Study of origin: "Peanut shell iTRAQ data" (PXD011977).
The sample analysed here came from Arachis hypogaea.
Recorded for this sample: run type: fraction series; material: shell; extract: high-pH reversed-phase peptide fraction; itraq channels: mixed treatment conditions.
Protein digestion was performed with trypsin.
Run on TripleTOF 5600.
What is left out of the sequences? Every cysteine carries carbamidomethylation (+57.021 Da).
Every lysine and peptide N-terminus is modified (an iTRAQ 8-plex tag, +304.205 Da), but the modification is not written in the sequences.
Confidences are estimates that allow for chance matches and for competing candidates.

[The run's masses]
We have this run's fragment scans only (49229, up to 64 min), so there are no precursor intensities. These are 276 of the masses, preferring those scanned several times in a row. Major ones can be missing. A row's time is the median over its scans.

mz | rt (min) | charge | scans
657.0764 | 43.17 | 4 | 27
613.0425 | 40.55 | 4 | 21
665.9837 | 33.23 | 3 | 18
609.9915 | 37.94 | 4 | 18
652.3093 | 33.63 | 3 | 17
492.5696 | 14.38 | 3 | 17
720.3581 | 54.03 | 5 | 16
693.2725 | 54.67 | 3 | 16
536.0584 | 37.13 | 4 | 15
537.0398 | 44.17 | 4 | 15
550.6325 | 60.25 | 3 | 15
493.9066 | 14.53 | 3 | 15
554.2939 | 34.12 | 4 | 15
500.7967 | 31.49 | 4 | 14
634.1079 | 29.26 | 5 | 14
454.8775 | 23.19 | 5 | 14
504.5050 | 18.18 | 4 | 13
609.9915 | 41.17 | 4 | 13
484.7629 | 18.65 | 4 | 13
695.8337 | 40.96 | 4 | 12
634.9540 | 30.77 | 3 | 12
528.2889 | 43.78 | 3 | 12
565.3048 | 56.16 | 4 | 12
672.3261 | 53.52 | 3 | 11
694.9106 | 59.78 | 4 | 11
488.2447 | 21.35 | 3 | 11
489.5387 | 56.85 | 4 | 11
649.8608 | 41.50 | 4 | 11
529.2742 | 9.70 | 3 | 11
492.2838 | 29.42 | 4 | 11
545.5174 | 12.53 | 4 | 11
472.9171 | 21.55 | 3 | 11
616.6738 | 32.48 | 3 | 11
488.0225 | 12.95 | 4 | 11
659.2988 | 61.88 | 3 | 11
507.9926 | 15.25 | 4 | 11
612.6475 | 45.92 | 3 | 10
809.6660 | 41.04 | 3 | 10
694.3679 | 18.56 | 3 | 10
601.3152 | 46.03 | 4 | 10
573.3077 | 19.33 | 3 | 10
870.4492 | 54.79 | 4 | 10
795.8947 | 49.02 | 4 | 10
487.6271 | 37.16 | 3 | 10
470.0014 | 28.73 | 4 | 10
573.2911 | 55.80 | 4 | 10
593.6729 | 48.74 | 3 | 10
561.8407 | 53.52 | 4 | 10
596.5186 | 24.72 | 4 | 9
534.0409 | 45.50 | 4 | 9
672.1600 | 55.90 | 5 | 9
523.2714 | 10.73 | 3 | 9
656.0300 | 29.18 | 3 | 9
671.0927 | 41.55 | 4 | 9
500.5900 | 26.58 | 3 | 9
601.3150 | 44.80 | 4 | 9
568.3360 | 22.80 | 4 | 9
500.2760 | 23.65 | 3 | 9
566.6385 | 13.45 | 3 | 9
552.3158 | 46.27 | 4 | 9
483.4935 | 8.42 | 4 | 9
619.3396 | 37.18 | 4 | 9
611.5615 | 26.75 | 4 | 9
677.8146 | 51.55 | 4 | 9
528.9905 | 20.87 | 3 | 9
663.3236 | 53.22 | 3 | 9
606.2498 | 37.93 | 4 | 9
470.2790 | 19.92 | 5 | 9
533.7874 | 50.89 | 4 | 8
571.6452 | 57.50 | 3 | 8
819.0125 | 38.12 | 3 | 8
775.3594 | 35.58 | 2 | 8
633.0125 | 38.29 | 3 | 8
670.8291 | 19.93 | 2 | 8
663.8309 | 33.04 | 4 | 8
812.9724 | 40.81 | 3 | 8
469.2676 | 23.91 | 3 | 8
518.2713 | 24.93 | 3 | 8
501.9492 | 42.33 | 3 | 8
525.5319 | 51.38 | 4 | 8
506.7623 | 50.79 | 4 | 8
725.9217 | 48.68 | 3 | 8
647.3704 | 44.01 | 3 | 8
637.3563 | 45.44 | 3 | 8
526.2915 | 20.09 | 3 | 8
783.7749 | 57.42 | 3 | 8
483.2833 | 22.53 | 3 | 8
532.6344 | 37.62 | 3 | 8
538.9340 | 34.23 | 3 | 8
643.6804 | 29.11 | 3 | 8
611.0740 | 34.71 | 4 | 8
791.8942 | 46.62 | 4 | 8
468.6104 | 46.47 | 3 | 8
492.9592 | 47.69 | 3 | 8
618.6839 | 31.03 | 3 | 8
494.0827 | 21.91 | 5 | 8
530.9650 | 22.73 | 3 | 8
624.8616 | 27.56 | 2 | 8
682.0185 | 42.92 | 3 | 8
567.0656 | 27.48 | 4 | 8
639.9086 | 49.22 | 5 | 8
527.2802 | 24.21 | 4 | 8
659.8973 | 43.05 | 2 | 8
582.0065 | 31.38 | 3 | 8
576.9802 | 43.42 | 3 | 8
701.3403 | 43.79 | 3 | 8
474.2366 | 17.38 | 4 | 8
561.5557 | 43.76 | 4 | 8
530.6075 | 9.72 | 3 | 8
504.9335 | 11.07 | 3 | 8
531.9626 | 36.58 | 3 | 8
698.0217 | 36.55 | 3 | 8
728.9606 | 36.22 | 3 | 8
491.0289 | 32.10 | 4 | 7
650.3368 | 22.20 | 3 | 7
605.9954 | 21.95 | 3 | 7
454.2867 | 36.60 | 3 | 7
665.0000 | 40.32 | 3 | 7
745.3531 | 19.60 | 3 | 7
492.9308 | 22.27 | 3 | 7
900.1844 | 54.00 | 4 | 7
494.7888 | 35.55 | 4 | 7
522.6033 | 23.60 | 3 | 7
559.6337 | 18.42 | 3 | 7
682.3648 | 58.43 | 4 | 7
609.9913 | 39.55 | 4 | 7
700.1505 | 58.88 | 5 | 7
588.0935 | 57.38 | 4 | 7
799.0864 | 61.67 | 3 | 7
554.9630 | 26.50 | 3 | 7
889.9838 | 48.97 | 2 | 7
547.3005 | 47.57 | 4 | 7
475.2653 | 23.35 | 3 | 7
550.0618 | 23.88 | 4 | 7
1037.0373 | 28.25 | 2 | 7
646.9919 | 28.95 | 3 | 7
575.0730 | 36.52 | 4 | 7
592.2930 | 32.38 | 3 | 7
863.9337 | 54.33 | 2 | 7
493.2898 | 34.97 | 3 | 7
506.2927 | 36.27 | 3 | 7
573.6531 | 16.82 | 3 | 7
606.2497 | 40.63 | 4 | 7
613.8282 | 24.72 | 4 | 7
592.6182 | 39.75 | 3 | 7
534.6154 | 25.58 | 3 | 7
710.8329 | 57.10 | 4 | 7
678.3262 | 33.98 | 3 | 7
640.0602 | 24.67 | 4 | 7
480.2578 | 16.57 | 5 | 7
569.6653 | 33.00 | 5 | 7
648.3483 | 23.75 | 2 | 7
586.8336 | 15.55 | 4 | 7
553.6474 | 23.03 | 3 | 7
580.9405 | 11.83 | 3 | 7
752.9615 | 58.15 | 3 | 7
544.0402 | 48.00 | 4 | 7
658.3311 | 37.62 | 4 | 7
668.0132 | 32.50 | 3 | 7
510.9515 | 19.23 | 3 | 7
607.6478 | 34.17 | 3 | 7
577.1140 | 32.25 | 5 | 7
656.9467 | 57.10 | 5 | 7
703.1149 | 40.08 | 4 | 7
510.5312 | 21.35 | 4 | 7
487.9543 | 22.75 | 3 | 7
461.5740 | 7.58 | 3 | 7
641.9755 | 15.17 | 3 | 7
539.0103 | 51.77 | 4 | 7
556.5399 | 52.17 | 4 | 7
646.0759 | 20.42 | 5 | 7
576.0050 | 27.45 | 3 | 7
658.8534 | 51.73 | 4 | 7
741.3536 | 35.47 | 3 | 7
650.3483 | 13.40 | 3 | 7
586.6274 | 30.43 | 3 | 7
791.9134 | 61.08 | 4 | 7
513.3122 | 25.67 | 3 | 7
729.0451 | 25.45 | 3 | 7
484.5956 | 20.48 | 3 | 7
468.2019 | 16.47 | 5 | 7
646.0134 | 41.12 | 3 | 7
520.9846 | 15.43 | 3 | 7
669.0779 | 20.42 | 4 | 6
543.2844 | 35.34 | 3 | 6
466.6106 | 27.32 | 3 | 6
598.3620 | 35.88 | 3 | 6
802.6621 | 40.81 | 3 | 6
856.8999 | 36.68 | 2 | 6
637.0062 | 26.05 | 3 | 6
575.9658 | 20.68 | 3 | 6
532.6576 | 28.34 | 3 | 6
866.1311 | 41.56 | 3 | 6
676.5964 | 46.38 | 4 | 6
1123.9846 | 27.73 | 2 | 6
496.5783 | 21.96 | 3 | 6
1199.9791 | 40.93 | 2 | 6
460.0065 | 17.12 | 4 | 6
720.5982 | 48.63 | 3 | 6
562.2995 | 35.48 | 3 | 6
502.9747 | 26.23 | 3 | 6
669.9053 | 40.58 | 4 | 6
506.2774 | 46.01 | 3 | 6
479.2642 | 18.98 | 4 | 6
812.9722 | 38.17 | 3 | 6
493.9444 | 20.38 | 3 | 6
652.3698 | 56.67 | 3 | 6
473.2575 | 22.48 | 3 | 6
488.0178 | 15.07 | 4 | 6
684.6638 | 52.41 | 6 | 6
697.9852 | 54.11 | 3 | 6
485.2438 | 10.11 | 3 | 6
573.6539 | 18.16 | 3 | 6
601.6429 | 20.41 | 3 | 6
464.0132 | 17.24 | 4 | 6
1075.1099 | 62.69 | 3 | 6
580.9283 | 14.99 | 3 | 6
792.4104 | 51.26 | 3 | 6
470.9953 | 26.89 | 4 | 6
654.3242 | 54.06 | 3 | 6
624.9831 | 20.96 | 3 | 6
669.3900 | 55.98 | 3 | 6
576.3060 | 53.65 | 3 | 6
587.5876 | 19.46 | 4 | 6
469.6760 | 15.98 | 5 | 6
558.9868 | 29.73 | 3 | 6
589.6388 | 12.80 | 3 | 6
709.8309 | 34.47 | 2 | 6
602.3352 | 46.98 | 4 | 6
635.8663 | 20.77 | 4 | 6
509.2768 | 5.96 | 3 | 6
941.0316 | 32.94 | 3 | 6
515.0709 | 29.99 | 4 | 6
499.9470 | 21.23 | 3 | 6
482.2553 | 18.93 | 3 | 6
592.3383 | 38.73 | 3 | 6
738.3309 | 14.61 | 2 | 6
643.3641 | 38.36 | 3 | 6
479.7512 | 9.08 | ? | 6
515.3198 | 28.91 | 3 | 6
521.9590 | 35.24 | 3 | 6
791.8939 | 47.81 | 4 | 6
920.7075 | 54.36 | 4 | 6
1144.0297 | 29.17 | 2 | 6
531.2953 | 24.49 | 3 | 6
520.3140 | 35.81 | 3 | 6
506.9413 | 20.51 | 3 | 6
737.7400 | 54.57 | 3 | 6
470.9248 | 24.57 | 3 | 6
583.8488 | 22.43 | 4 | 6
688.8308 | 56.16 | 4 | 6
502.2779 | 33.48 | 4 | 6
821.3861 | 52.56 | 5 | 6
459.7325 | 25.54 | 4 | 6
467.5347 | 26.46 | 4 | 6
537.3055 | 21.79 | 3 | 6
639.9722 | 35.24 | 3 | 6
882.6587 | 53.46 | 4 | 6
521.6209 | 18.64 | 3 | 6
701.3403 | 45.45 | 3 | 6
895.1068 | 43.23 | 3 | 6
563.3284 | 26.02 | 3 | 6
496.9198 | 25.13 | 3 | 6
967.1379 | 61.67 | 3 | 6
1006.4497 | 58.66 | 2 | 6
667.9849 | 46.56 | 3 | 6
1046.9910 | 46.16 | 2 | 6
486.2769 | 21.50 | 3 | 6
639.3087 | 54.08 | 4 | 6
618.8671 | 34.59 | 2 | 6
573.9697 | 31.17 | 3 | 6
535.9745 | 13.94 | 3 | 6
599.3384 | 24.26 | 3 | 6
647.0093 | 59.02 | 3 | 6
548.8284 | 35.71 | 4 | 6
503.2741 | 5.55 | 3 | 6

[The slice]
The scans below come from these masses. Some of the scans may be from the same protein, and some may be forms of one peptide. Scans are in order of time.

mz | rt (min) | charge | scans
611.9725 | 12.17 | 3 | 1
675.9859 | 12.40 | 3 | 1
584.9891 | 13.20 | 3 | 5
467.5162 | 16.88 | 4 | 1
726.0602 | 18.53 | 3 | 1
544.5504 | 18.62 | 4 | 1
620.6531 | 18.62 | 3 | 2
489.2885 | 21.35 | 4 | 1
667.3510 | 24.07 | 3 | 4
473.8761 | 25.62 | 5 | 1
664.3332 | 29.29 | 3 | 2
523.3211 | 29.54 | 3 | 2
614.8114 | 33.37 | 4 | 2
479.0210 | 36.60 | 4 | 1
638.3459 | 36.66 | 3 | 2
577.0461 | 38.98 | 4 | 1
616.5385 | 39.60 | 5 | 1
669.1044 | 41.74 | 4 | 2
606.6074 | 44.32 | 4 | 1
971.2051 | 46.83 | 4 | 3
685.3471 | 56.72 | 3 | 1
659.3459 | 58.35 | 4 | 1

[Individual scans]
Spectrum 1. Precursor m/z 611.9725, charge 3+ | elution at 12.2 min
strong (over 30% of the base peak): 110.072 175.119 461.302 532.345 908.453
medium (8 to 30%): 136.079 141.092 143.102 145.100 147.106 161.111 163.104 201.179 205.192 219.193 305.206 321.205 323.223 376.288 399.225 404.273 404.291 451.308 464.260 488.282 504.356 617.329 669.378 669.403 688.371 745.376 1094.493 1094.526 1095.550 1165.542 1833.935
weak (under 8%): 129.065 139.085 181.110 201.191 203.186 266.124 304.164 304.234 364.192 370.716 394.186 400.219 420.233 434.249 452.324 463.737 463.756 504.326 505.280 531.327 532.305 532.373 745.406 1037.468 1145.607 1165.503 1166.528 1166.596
Fragment ions:
* 175.119 = y1 +R
* 304.164 = y2 +E
* 488.282 = y4 +AL
* 617.329 = y5 +E
* 688.371 = y6 +A
* 745.376 = y7 +G
* 908.453 = y8 +Y
* 1037.468 = y9 +E
* 404.273 = b1 +V
* 461.302 = b2 +G
* 399.225 = b6^2
* 463.756 = b7^2 +E
* 400.219 = y3-17
* 364.192 = y7-18^2
* 376.288 = a1
* 1833.935 = precursor
* 129.065 = int. GA
* 266.124 = int. GHA
* 110.072 = immonium H
* 136.079 = immonium Y
Peptide call: VGGHAAEYGAEALER
Probability correct: 0.99

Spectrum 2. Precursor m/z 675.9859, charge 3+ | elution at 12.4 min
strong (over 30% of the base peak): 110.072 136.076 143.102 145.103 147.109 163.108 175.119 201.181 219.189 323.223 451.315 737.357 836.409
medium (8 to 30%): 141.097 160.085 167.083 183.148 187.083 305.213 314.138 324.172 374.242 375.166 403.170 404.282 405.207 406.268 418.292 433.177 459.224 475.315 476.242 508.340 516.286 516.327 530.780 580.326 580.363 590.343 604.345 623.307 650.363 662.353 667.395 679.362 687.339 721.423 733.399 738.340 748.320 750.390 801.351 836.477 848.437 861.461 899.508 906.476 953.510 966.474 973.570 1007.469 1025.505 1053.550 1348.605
Fragment ions:
* 175.119 = y1 +R
* 405.207 = y3 +TE
* 476.242 = y4 +A
* 623.307 = y5 +F
* 737.357 = y6 +N
* 836.409 = y7 +V
* 530.780 = y9^2 +SH
* 516.327 = b2 +PN
* 679.362 = b3 +Y
* 750.390 = b4 +A
* 966.474 = b6 +TD
* 1053.550 = b7 +S
* 459.224 = y4-17
* 662.353 = b3-17
* 733.399 = b4-17
* 1025.505 = a7
* 110.072 = immonium H
* 136.076 = immonium Y
* 305.213 = intact tag
Peptide call: PNYATDSHVNFATER
Probability correct: 0.99

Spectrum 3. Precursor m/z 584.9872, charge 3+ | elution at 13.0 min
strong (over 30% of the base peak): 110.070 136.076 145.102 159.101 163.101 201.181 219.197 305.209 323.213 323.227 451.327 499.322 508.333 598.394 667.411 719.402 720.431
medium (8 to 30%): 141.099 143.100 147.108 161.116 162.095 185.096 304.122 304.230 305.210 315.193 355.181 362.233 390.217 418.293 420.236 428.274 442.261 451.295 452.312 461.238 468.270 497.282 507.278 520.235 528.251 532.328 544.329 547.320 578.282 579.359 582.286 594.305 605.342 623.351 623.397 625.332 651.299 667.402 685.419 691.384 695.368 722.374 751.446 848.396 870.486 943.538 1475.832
Fragment ions: -
Peptide call: unknown

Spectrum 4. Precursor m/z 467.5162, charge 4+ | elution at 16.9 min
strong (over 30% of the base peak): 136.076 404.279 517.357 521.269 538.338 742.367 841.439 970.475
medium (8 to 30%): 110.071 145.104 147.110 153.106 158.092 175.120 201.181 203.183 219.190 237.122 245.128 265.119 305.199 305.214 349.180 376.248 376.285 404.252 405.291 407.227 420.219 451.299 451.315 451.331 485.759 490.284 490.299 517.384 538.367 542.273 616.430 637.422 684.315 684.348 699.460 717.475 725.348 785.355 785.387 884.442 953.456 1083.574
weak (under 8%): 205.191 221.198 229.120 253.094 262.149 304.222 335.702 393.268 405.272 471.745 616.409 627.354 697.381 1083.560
Fragment ions:
* 451.315 = y1 +K
* 538.338 = y2 +S
* 637.422 = y3 +V
* 376.248 = b1 +A
* 490.299 = b2 +N
* 627.354 = b3 +H
* 742.367 = b4 +D
* 841.439 = b5 +V
* 970.475 = b6 +E
* 485.759 = b6^2
* 1083.574 = b7 +L
* 542.273 = b7^2
* 725.348 = b4-17
* 953.456 = b6-17
* 110.071 = immonium H
* 305.214 = intact tag
Peptide call: ANHDVELFVSK
Probability correct: 0.99

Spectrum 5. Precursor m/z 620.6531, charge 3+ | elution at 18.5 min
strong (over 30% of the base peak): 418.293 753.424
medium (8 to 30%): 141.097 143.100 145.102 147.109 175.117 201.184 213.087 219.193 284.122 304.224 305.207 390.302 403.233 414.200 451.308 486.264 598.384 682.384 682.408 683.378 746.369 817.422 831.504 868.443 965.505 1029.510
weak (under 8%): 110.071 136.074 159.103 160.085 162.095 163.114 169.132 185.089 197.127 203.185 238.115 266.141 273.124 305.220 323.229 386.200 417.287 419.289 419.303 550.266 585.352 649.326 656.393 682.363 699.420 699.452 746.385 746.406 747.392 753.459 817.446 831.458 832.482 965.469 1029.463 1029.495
Fragment ions:
* 175.117 = y1 +R
* 403.233 = y3 +LD
* 550.266 = y4 +M(+15.99)
* 649.326 = y5 +V
* 746.385 = y6 +P
* 817.422 = y7 +A
* 1029.510 = y9 +PD
* 418.293 = b1 +L
* 831.504 = b5
* 273.124 = y2-17
* 386.200 = y3-17
* 486.264 = y4-64
* 682.384 = y6-64
* 753.424 = y7-64
* 868.443 = y8-64
* 965.505 = y9-64
* 598.384 = b3-18
* 699.420 = b4-18
* 390.302 = a1
* 284.122 = int. PDA
* 414.200 = int. PTTN
* 305.207 = intact tag
* 419.289 = b1 M+1
* 419.303 = b1 M+1
Peptide call: LPTTNPDAPVM(+15.99)LDR
Probability correct: 0.99

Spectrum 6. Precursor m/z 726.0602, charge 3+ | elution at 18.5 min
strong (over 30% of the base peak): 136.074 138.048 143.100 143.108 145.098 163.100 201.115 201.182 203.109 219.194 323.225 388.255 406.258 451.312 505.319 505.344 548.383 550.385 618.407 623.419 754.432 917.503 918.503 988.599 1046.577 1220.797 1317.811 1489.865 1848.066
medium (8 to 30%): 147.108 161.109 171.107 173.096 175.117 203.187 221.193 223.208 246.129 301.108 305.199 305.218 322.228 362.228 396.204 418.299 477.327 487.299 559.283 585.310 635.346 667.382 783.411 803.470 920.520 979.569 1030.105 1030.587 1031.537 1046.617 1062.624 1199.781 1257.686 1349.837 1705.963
Fragment ions:
* 451.312 = y1 +K
* 667.382 = y3 +TD
* 754.432 = y4 +S
* 917.503 = y5 +Y
* 1257.686 = y8 +QIV
* 406.258 = b1 +T
* 505.319 = b2 +V
* 618.407 = b3 +I
* 803.470 = b5 +GQ
* 918.503 = b6 +D
* 1046.577 = b7 +Q
* 487.299 = b2-18
* 477.327 = a2
* 301.108 = int. GQD
* 136.074 = immonium Y
Peptide call: TVIGQDQIVYSTDK as its M+1 isotope
Probability correct: 0.99

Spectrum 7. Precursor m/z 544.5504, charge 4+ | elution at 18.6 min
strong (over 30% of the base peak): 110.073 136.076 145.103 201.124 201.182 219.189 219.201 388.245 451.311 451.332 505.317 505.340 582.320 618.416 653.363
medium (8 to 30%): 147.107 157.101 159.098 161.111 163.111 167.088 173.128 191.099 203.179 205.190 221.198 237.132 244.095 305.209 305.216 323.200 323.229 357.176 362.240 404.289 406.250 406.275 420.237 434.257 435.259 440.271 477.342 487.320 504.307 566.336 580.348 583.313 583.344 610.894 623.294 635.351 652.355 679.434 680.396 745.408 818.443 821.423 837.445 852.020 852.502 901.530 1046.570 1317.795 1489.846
Fragment ions:
* 451.311 = y1 +K
* 566.336 = y2 +D
* 406.250 = b1 +T
* 505.340 = b2 +V
* 618.416 = b3 +I
* 1046.570 = b7
* 487.320 = b2-18
* 477.342 = a2
* 136.076 = immonium Y
* 305.209 = intact tag
Peptide call: TVIGQDQIVYSTDK
Probability correct: 0.90

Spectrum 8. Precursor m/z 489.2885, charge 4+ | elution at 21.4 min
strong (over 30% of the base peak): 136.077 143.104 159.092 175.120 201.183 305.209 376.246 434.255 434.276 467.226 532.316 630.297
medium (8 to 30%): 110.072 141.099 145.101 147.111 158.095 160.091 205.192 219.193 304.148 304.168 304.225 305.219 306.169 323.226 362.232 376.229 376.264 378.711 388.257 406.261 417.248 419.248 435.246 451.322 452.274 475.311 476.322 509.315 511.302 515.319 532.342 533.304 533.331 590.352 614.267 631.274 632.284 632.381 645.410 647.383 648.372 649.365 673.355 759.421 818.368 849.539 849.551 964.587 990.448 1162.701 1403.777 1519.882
Fragment ions:
* 175.120 = y1 +R
* 304.168 = y2 +E
* 417.248 = y3 +L
* 849.551 = y4 +K
* 964.587 = y5 +D
* 532.316 = y6^2 +V
* 1162.701 = y7 +V
* 388.257 = y7^3
* 632.381 = y8^2 +T
* 434.255 = b1 +E
* 533.331 = b2 +V
* 590.352 = b3 +G
* 158.095 = y1-17
* 1403.777 = y10-18
* 515.319 = b2-18
* 1519.882 = b9-18
* 406.261 = a1
* 305.219 = intact tag
Peptide call: EVGTTVVDKLER
Probability correct: 0.99

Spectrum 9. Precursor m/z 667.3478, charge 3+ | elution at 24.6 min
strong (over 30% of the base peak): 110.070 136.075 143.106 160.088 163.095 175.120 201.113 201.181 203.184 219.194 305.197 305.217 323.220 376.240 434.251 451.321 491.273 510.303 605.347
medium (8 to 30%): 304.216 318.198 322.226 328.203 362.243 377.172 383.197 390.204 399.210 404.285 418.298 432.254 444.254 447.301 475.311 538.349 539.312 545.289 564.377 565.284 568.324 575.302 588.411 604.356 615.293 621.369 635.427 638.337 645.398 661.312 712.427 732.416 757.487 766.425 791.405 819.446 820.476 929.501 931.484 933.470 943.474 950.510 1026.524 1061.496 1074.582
Fragment ions: -
Peptide call: unidentified

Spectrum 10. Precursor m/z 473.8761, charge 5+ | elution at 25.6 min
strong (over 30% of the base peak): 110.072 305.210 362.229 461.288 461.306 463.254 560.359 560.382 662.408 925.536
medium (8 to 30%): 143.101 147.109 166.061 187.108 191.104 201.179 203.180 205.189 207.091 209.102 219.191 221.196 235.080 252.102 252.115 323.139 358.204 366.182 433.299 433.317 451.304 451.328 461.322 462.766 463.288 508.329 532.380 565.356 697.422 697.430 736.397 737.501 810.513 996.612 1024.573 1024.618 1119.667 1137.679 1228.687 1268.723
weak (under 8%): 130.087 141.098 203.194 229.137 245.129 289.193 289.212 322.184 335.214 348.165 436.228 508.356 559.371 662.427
Fragment ions:
* 451.328 = y1 +K
* 508.329 = y2 +G
* 565.356 = y3 +G
* 662.408 = y4 +P
* 1228.687 = y9
* 362.229 = b1 +G
* 461.306 = b2 +V
* 560.382 = b3 +V
* 697.430 = b4 +H
* 810.513 = b5 +I
* 925.536 = b6 +D
* 463.288 = b6^2
* 1024.618 = b7 +V
* 1137.679 = b8 +I
* 1268.723 = b9 +M
* 1119.667 = b8-18
* 560.359 = b8-18^2
* 433.299 = a2
* 532.380 = a3
* 996.612 = a7
* 209.102 = int. AH
* 245.129 = int. IM
* 322.184 = int. LAH
* 366.182 = int. HID
* 436.228 = int. LAHN
* 110.072 = immonium H
* 305.210 = intact tag
Peptide call: GVVHIDVIMLAHNPGGK
Probability correct: 0.99

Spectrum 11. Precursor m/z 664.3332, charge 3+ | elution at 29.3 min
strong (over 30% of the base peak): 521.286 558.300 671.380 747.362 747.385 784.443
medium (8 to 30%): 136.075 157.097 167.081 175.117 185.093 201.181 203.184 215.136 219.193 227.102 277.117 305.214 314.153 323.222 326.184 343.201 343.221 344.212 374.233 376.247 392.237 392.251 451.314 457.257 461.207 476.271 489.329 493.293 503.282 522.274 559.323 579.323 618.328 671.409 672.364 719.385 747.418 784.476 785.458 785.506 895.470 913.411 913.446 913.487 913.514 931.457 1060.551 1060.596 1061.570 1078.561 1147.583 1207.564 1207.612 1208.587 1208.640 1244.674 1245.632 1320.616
Fragment ions:
* 175.117 = y1 +R
* 343.201 = y3 +PA
* 457.257 = y4 +N
* 558.300 = y5 +T
* 671.380 = y6 +L
* 784.476 = y7 +I
* 913.514 = y8 +E
* 1060.596 = y9 +F
* 1147.583 = y10 +S
* 1244.674 = y11 +P
* 392.251 = b1 +S
* 521.286 = b2 +E
* 618.328 = b3 +P
* 747.385 = b4 +E
* 931.457 = b6 +PS
* 1078.561 = b7 +F
* 1207.564 = b8 +E
* 1320.616 = b9 +I
* 326.184 = y3-17
* 895.470 = y8-18
* 522.274 = y9-17^2
* 503.282 = b2-18
* 913.446 = b6-18
* 1060.551 = b7-18
* 493.293 = a2
* 719.385 = a4
* 157.097 = int. PS-28
* 167.081 = int. PS-18
* 185.093 = int. PS
* 215.136 = int. LT
* 227.102 = int. EP
* 277.117 = int. FE
* 461.207 = int. EPSF
* 305.214 = intact tag
* 1061.570 = b7-18 M+1
* 1208.587 = b8 M+1
Peptide call: SEPEPSFEILTNPAR
Probability correct: 0.99

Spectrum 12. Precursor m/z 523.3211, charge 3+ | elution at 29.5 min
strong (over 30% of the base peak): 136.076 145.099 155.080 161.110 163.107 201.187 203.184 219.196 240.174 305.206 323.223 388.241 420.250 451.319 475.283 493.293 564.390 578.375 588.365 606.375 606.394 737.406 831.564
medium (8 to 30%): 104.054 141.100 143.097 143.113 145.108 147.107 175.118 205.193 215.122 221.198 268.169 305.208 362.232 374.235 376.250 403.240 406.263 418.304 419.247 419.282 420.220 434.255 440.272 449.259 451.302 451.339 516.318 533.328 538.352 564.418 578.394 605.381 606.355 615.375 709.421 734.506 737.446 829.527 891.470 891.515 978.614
Fragment ions:
* 451.319 = y1 +K
* 564.390 = y2 +L
* 734.506 = y4 +GI
* 831.564 = y5 +P
* 538.352 = y7^2 +LM
* 388.241 = y8^3 +S
* 406.263 = b1 +T
* 493.293 = b2 +S
* 606.375 = b3 +L
* 737.406 = b4 +M
* 891.470 = b6 +PG
* 475.283 = b2-18
* 588.365 = b3-18
* 578.375 = a3
* 709.421 = a4
* 268.169 = int. PGI
* 104.054 = immonium M
* 305.208 = intact tag
Peptide call: TSLMPGILK
Probability correct: 0.99

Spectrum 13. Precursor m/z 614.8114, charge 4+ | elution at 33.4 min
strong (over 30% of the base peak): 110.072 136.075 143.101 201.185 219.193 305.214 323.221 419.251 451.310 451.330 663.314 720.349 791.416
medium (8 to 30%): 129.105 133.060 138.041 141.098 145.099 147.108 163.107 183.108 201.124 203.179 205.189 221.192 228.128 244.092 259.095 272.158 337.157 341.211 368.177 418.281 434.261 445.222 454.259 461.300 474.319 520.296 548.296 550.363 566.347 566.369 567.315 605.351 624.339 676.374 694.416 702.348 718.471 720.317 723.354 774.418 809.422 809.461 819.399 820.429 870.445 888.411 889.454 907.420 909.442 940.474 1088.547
Fragment ions:
* 451.310 = y1 +K
* 566.347 = y2 +D
* 694.416 = y3 +Q
* 419.251 = b1 +N
* 548.296 = b2 +E
* 663.314 = b3 +D
* 720.349 = b4 +G
* 819.399 = b5 +V
* 676.374 = y3-18
* 791.416 = y4-17
* 702.348 = b4-18
* 888.411 = b6-18
* 889.454 = b6-17
* 1088.547 = b8-18
* 520.296 = a2
* 272.158 = int. LSA
* 341.211 = int. LNL
* 305.214 = intact tag
Peptide call: NEDGVSLSALNLMNQDK
Probability correct: 0.99

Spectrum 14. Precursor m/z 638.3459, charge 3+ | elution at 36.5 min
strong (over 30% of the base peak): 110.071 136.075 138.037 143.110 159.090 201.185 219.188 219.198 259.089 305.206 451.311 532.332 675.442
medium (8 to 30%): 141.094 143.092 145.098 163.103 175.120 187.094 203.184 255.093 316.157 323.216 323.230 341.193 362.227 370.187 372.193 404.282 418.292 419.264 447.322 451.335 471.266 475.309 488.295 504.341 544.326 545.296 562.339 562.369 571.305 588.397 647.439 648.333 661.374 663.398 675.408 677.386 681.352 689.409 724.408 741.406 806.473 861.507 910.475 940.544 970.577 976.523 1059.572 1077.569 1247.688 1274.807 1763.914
Fragment ions:
* 451.311 = y1 +K
* 689.409 = y3 +TH
* 362.227 = b1 +G
* 475.309 = b2 +L
* 562.339 = b3 +S
* 861.507 = b5 +IW
* 976.523 = b6 +D
* 1077.569 = b7 +T
* 544.326 = b3-18
* 1059.572 = b7-18
* 447.322 = a2
* 110.071 = immonium H
* 159.090 = immonium W
* 305.206 = intact tag
Peptide call: GLSIWDTFTHK
Probability correct: 0.99

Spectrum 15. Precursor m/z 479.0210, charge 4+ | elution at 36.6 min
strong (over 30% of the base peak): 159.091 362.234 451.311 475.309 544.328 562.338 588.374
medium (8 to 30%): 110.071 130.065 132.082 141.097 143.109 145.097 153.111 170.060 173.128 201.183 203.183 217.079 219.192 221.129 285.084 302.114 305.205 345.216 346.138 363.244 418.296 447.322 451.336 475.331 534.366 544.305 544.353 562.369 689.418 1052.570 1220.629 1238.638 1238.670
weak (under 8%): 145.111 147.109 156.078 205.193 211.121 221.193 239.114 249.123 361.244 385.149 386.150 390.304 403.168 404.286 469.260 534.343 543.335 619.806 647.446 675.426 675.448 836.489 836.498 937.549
The same neutral mass as scan 14, in a different charge state and at about the same time. Recurring here: that scan's b1, b2, b3, y1 and y3.
Fragment ions:
* 451.311 = y1 +K
* 588.374 = y2 +H
* 689.418 = y3 +T
* 345.216 = y3^2
* 836.489 = y4 +F
* 937.549 = y5 +T
* 469.260 = y5^2
* 1052.570 = y6 +D
* 1238.638 = y7 +W
* 619.806 = y7^2
* 362.234 = b1 +G
* 475.309 = b2 +L
* 562.338 = b3 +S
* 675.426 = b4 +I
* 1220.629 = y7-18
* 544.328 = b3-18
* 447.322 = a2
* 534.366 = a3
* 211.121 = int. TH-28
* 217.079 = int. DT
* 221.129 = int. TF-28
* 239.114 = int. TH
* 249.123 = int. TF
* 302.114 = int. WD
* 110.071 = immonium H
* 159.091 = immonium W
* 305.205 = intact tag
* 363.244 = b1 M+1
Peptide call: GLSIWDTFTHK
Probability correct: 0.99

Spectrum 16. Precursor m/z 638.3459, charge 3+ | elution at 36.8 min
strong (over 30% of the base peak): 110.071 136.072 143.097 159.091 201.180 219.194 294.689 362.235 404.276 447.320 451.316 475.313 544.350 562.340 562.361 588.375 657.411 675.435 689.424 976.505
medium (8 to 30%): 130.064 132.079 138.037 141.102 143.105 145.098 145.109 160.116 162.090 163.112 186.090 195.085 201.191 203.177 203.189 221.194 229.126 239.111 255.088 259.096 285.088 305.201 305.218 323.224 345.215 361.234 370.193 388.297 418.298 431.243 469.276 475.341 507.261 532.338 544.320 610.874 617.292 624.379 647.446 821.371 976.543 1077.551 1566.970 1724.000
Same precursor as scan 14 and at about the same time. The peaks in common include that scan's b1, b2, b6, y1 and y3.
Fragment ions:
* 451.316 = y1 +K
* 588.375 = y2 +H
* 294.689 = y2^2
* 689.424 = y3 +T
* 345.215 = y3^2
* 469.276 = y5^2 +TF
* 362.235 = b1 +G
* 475.313 = b2 +L
* 562.361 = b3 +S
* 675.435 = b4 +I
* 976.543 = b6 +WD
* 544.350 = b3-18
* 657.411 = b4-18
* 447.320 = a2
* 647.446 = a4
* 239.111 = int. TH
* 110.071 = immonium H
* 159.091 = immonium W
Peptide call: GLSIWDTFTHK
Probability correct: 0.99

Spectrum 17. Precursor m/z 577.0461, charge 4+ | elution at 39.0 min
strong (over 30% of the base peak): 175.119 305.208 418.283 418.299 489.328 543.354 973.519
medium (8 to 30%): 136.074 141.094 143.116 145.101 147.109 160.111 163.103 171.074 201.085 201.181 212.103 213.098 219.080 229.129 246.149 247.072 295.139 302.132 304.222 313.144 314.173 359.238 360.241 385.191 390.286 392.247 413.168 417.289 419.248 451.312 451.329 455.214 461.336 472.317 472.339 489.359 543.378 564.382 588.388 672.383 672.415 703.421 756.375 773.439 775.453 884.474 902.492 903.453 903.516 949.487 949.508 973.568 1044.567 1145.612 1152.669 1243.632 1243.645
Fragment ions:
* 175.119 = y1 +R
* 246.149 = y2 +A
* 359.238 = y3 +I
* 472.317 = y4 +L
* 543.354 = y5 +A
* 672.415 = y6 +E
* 773.439 = y7 +T
* 902.492 = y8 +E
* 973.519 = y9 +A
* 1044.567 = y10 +A
* 1145.612 = y11 +T
* 418.299 = b1 +I
* 489.328 = b2 +A
* 588.388 = b3 +V
* 703.421 = b4 +D
* 949.487 = b6 +MD
* 229.129 = y2-17
* 884.474 = y8-18
* 1243.632 = b9-18
* 390.286 = a1
* 461.336 = a2
* 295.139 = int. PNT-18
* 302.132 = int. AET
* 313.144 = int. PNT
* 314.173 = int. EAL
* 455.214 = int. PNTAA
* 305.208 = intact tag
Peptide call: IAVDMDPNTAAETEALIAR
Probability correct: 0.99

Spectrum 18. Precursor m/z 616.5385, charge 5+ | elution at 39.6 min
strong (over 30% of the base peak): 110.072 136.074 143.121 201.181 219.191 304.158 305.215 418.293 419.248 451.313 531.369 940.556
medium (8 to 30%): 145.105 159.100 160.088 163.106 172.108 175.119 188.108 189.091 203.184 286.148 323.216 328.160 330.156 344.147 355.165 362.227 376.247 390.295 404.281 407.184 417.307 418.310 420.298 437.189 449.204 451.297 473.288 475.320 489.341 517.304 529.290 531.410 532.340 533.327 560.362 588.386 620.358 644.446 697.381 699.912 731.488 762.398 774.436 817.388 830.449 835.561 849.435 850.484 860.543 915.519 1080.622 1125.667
Fragment ions:
* 451.313 = y1 +K
* 835.561 = y5
* 376.247 = y8^3 +GPH
* 699.912 = y11^2 +NAS
* 850.484 = y14^2 +STI
* 418.293 = b1 +L
* 531.369 = b2 +L
* 644.446 = b3 +I
* 731.488 = b4 +S
* 860.543 = b5 +E
* 1080.622 = b7 +YG
* 390.295 = a1
* 449.204 = int. YGLD
* 110.072 = immonium H
* 136.074 = immonium Y
* 305.215 = intact tag
Peptide call: LLISEYGLDASTINASGPHGTLLK
Probability correct: 0.90

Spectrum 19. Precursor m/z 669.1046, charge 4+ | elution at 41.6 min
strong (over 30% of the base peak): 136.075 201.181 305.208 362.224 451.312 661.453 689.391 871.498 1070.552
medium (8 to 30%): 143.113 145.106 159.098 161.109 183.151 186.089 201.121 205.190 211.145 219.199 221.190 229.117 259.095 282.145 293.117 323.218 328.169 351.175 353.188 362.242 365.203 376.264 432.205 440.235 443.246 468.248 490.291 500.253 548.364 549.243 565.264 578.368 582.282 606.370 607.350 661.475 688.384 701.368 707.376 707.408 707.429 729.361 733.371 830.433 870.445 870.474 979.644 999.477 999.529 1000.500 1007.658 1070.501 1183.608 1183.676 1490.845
Fragment ions:
* 451.312 = y1 +K
* 661.453 = y3 +PL
* 1490.845 = y11
* 362.242 = b1 +G
* 606.370 = b3 +PF
* 707.408 = b4 +T
* 870.474 = b5 +Y
* 999.529 = b6 +E
* 1070.552 = b7 +A
* 1183.608 = b8 +L
* 688.384 = y10-18^2
* 689.391 = b4-18
* 578.368 = a3
* 282.145 = int. PPS
* 468.248 = int. PPSSV
* 136.075 = immonium Y
Peptide call: GPFTYEALPPSSVNFTPLK
Probability correct: 0.99

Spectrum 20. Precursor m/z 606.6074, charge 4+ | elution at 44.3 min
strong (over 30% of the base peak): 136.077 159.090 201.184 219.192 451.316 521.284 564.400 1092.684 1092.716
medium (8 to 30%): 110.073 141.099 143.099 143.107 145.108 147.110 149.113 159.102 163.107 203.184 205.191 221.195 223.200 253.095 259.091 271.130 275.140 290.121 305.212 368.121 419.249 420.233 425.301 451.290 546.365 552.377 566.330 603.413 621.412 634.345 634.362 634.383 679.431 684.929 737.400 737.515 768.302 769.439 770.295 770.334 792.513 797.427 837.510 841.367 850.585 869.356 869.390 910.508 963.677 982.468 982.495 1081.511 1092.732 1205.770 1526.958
Fragment ions:
* 451.316 = y1 +K
* 564.400 = y2 +L
* 621.412 = y3 +G
* 737.515 = b1 +K
* 850.585 = b2 +I
* 963.677 = b3 +L
* 1092.716 = b4 +E
* 1205.770 = b5 +I
* 603.413 = b5^2
* 684.929 = b6^2 +Y
* 1526.958 = b8 +TG
* 837.510 = b9^2 +F
* 136.077 = immonium Y
* 305.212 = intact tag
Peptide call: KILEIYTGFEGLK
Probability correct: 0.99

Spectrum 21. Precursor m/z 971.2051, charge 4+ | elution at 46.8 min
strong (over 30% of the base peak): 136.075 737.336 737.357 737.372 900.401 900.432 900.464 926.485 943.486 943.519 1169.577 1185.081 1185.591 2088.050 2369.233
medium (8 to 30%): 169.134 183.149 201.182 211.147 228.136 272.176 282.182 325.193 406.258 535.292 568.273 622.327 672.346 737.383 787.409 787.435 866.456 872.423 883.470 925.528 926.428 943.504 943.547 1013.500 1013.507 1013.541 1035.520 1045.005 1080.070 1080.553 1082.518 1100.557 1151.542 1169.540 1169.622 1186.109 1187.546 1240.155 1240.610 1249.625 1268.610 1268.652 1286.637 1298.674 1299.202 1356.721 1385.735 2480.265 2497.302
Fragment ions: -
Peptide call: unknown

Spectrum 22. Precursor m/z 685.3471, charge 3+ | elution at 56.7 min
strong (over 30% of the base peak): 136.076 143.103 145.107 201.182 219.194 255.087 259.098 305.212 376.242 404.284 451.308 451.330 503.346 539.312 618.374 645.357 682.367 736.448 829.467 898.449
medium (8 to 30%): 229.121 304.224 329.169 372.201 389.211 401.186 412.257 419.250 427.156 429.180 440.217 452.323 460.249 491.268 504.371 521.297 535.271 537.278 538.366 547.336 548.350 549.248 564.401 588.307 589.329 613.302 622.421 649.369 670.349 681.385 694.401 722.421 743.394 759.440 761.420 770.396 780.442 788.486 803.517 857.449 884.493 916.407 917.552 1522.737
Fragment ions: -
Peptide call: none found

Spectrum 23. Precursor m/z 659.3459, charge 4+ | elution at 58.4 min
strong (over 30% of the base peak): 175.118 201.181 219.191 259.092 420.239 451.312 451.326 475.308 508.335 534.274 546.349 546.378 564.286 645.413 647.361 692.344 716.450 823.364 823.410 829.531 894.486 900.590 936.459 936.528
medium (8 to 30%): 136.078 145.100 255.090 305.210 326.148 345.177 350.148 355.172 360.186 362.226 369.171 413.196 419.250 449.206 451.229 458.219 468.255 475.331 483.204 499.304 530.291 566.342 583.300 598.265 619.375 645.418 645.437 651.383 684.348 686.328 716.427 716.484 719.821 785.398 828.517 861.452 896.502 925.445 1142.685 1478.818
Fragment ions:
* 175.118 = y1 +R
* 360.186 = y3 +AN
* 564.286 = y5 +GF
* 692.344 = y6 +Q
* 823.410 = y7 +M
* 936.459 = y8 +L
* 362.226 = b1 +G
* 475.308 = b2 +L
* 546.349 = b3 +A
* 645.418 = b4 +V
* 716.450 = b5 +A
* 829.531 = b6 +I
* 900.590 = b7 +A
* 1142.685 = b9 +QN
* 305.210 = intact tag
Peptide call: GLAVAIAQNVDTGAILMQGFANR
Probability correct: 0.99

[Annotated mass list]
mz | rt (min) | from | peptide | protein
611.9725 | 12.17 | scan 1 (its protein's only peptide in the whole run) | VGGHAAEYGAEALER | HBA of Bos taurus (or a close relative), a contaminant (rests on one peptide)
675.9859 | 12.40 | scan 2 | PNYATDSHVNFATER | Beta-glucosidase (A0A444X9J0)
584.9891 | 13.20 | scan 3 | unknown | -
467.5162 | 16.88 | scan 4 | ANHDVELFVSK | hsr203J
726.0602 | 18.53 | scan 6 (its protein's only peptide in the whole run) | TVIGQDQIVYSTDK as its M+1 isotope | Iron-sulfur cluster biosynthesis family protein (A0A445AIU5) (rests on one peptide)
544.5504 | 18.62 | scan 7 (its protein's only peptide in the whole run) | TVIGQDQIVYSTDK | Iron-sulfur cluster biosynthesis family protein (A0A445AIU5) (rests on one peptide)
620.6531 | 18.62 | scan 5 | LPTTNPDAPVM(+15.99)LDR | caffeate O-methyltransferase (A0A445B683)
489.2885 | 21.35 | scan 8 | EVGTTVVDKLER | phosphoenolpyruvate carboxylase (A0A445BCL2)
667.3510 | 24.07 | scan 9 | unknown | -
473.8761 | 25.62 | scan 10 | GVVHIDVIMLAHNPGGK | caffeate O-methyltransferase (A0A445B683)
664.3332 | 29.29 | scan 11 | SEPEPSFEILTNPAR | 26S proteasome non-ATPase regulatory subunit 1 homolog (A0A444ZUD7)
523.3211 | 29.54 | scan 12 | TSLMPGILK | phenylalanine--tRNA ligase (A0A445EJS6)
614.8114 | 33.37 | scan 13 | NEDGVSLSALNLMNQDK | caffeate O-methyltransferase (A0A445B683)
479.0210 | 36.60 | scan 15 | GLSIWDTFTHK | Beta-glucosidase (A0A444X9J0)
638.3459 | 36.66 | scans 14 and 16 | GLSIWDTFTHK | Beta-glucosidase (A0A444X9J0)
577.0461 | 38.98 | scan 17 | IAVDMDPNTAAETEALIAR | hsr203J
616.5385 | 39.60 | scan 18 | LLISEYGLDASTINASGPHGTLLK | Acetyltransferase component of pyruvate dehydrogenase complex (A0A444XRV9)
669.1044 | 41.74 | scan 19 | GPFTYEALPPSSVNFTPLK | phenylalanine--tRNA ligase (A0A445EJS6)
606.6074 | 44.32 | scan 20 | KILEIYTGFEGLK | caffeate O-methyltransferase (A0A445B683)
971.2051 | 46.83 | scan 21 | unknown | -
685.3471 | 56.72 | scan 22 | unknown | -
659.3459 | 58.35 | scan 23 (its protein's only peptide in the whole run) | GLAVAIAQNVDTGAILMQGFANR | Phosphoribosyl-AMP cyclohydrolase domain-containing protein (A0A444YRX3) (rests on one peptide)

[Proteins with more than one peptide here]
- Scans 2, 14, 15 and 16: 2 peptides of Beta-glucosidase (Ahy_B10g105922, A0A444X9J0). These scans cover residues 515-525 and 810-824 of its 960 residues.
- Scans 4 and 17: 2 peptides of HSR203J protein (hsr203J, D5LG62). These scans cover residues 288-298 and 309-327 of its 335 residues.
- Scans 5, 10, 13 and 20: 4 peptides of caffeate O-methyltransferase (Ahy_A10g048910, A0A445B683). These scans cover residues 66-79, 118-134, 190-202 and 312-328 of its 365 residues.
- Scans 12 and 19: 2 peptides of phenylalanine--tRNA ligase (Ahy_A01g000278, A0A445EJS6). These scans cover residues 172-190 and 475-483 of its 614 residues.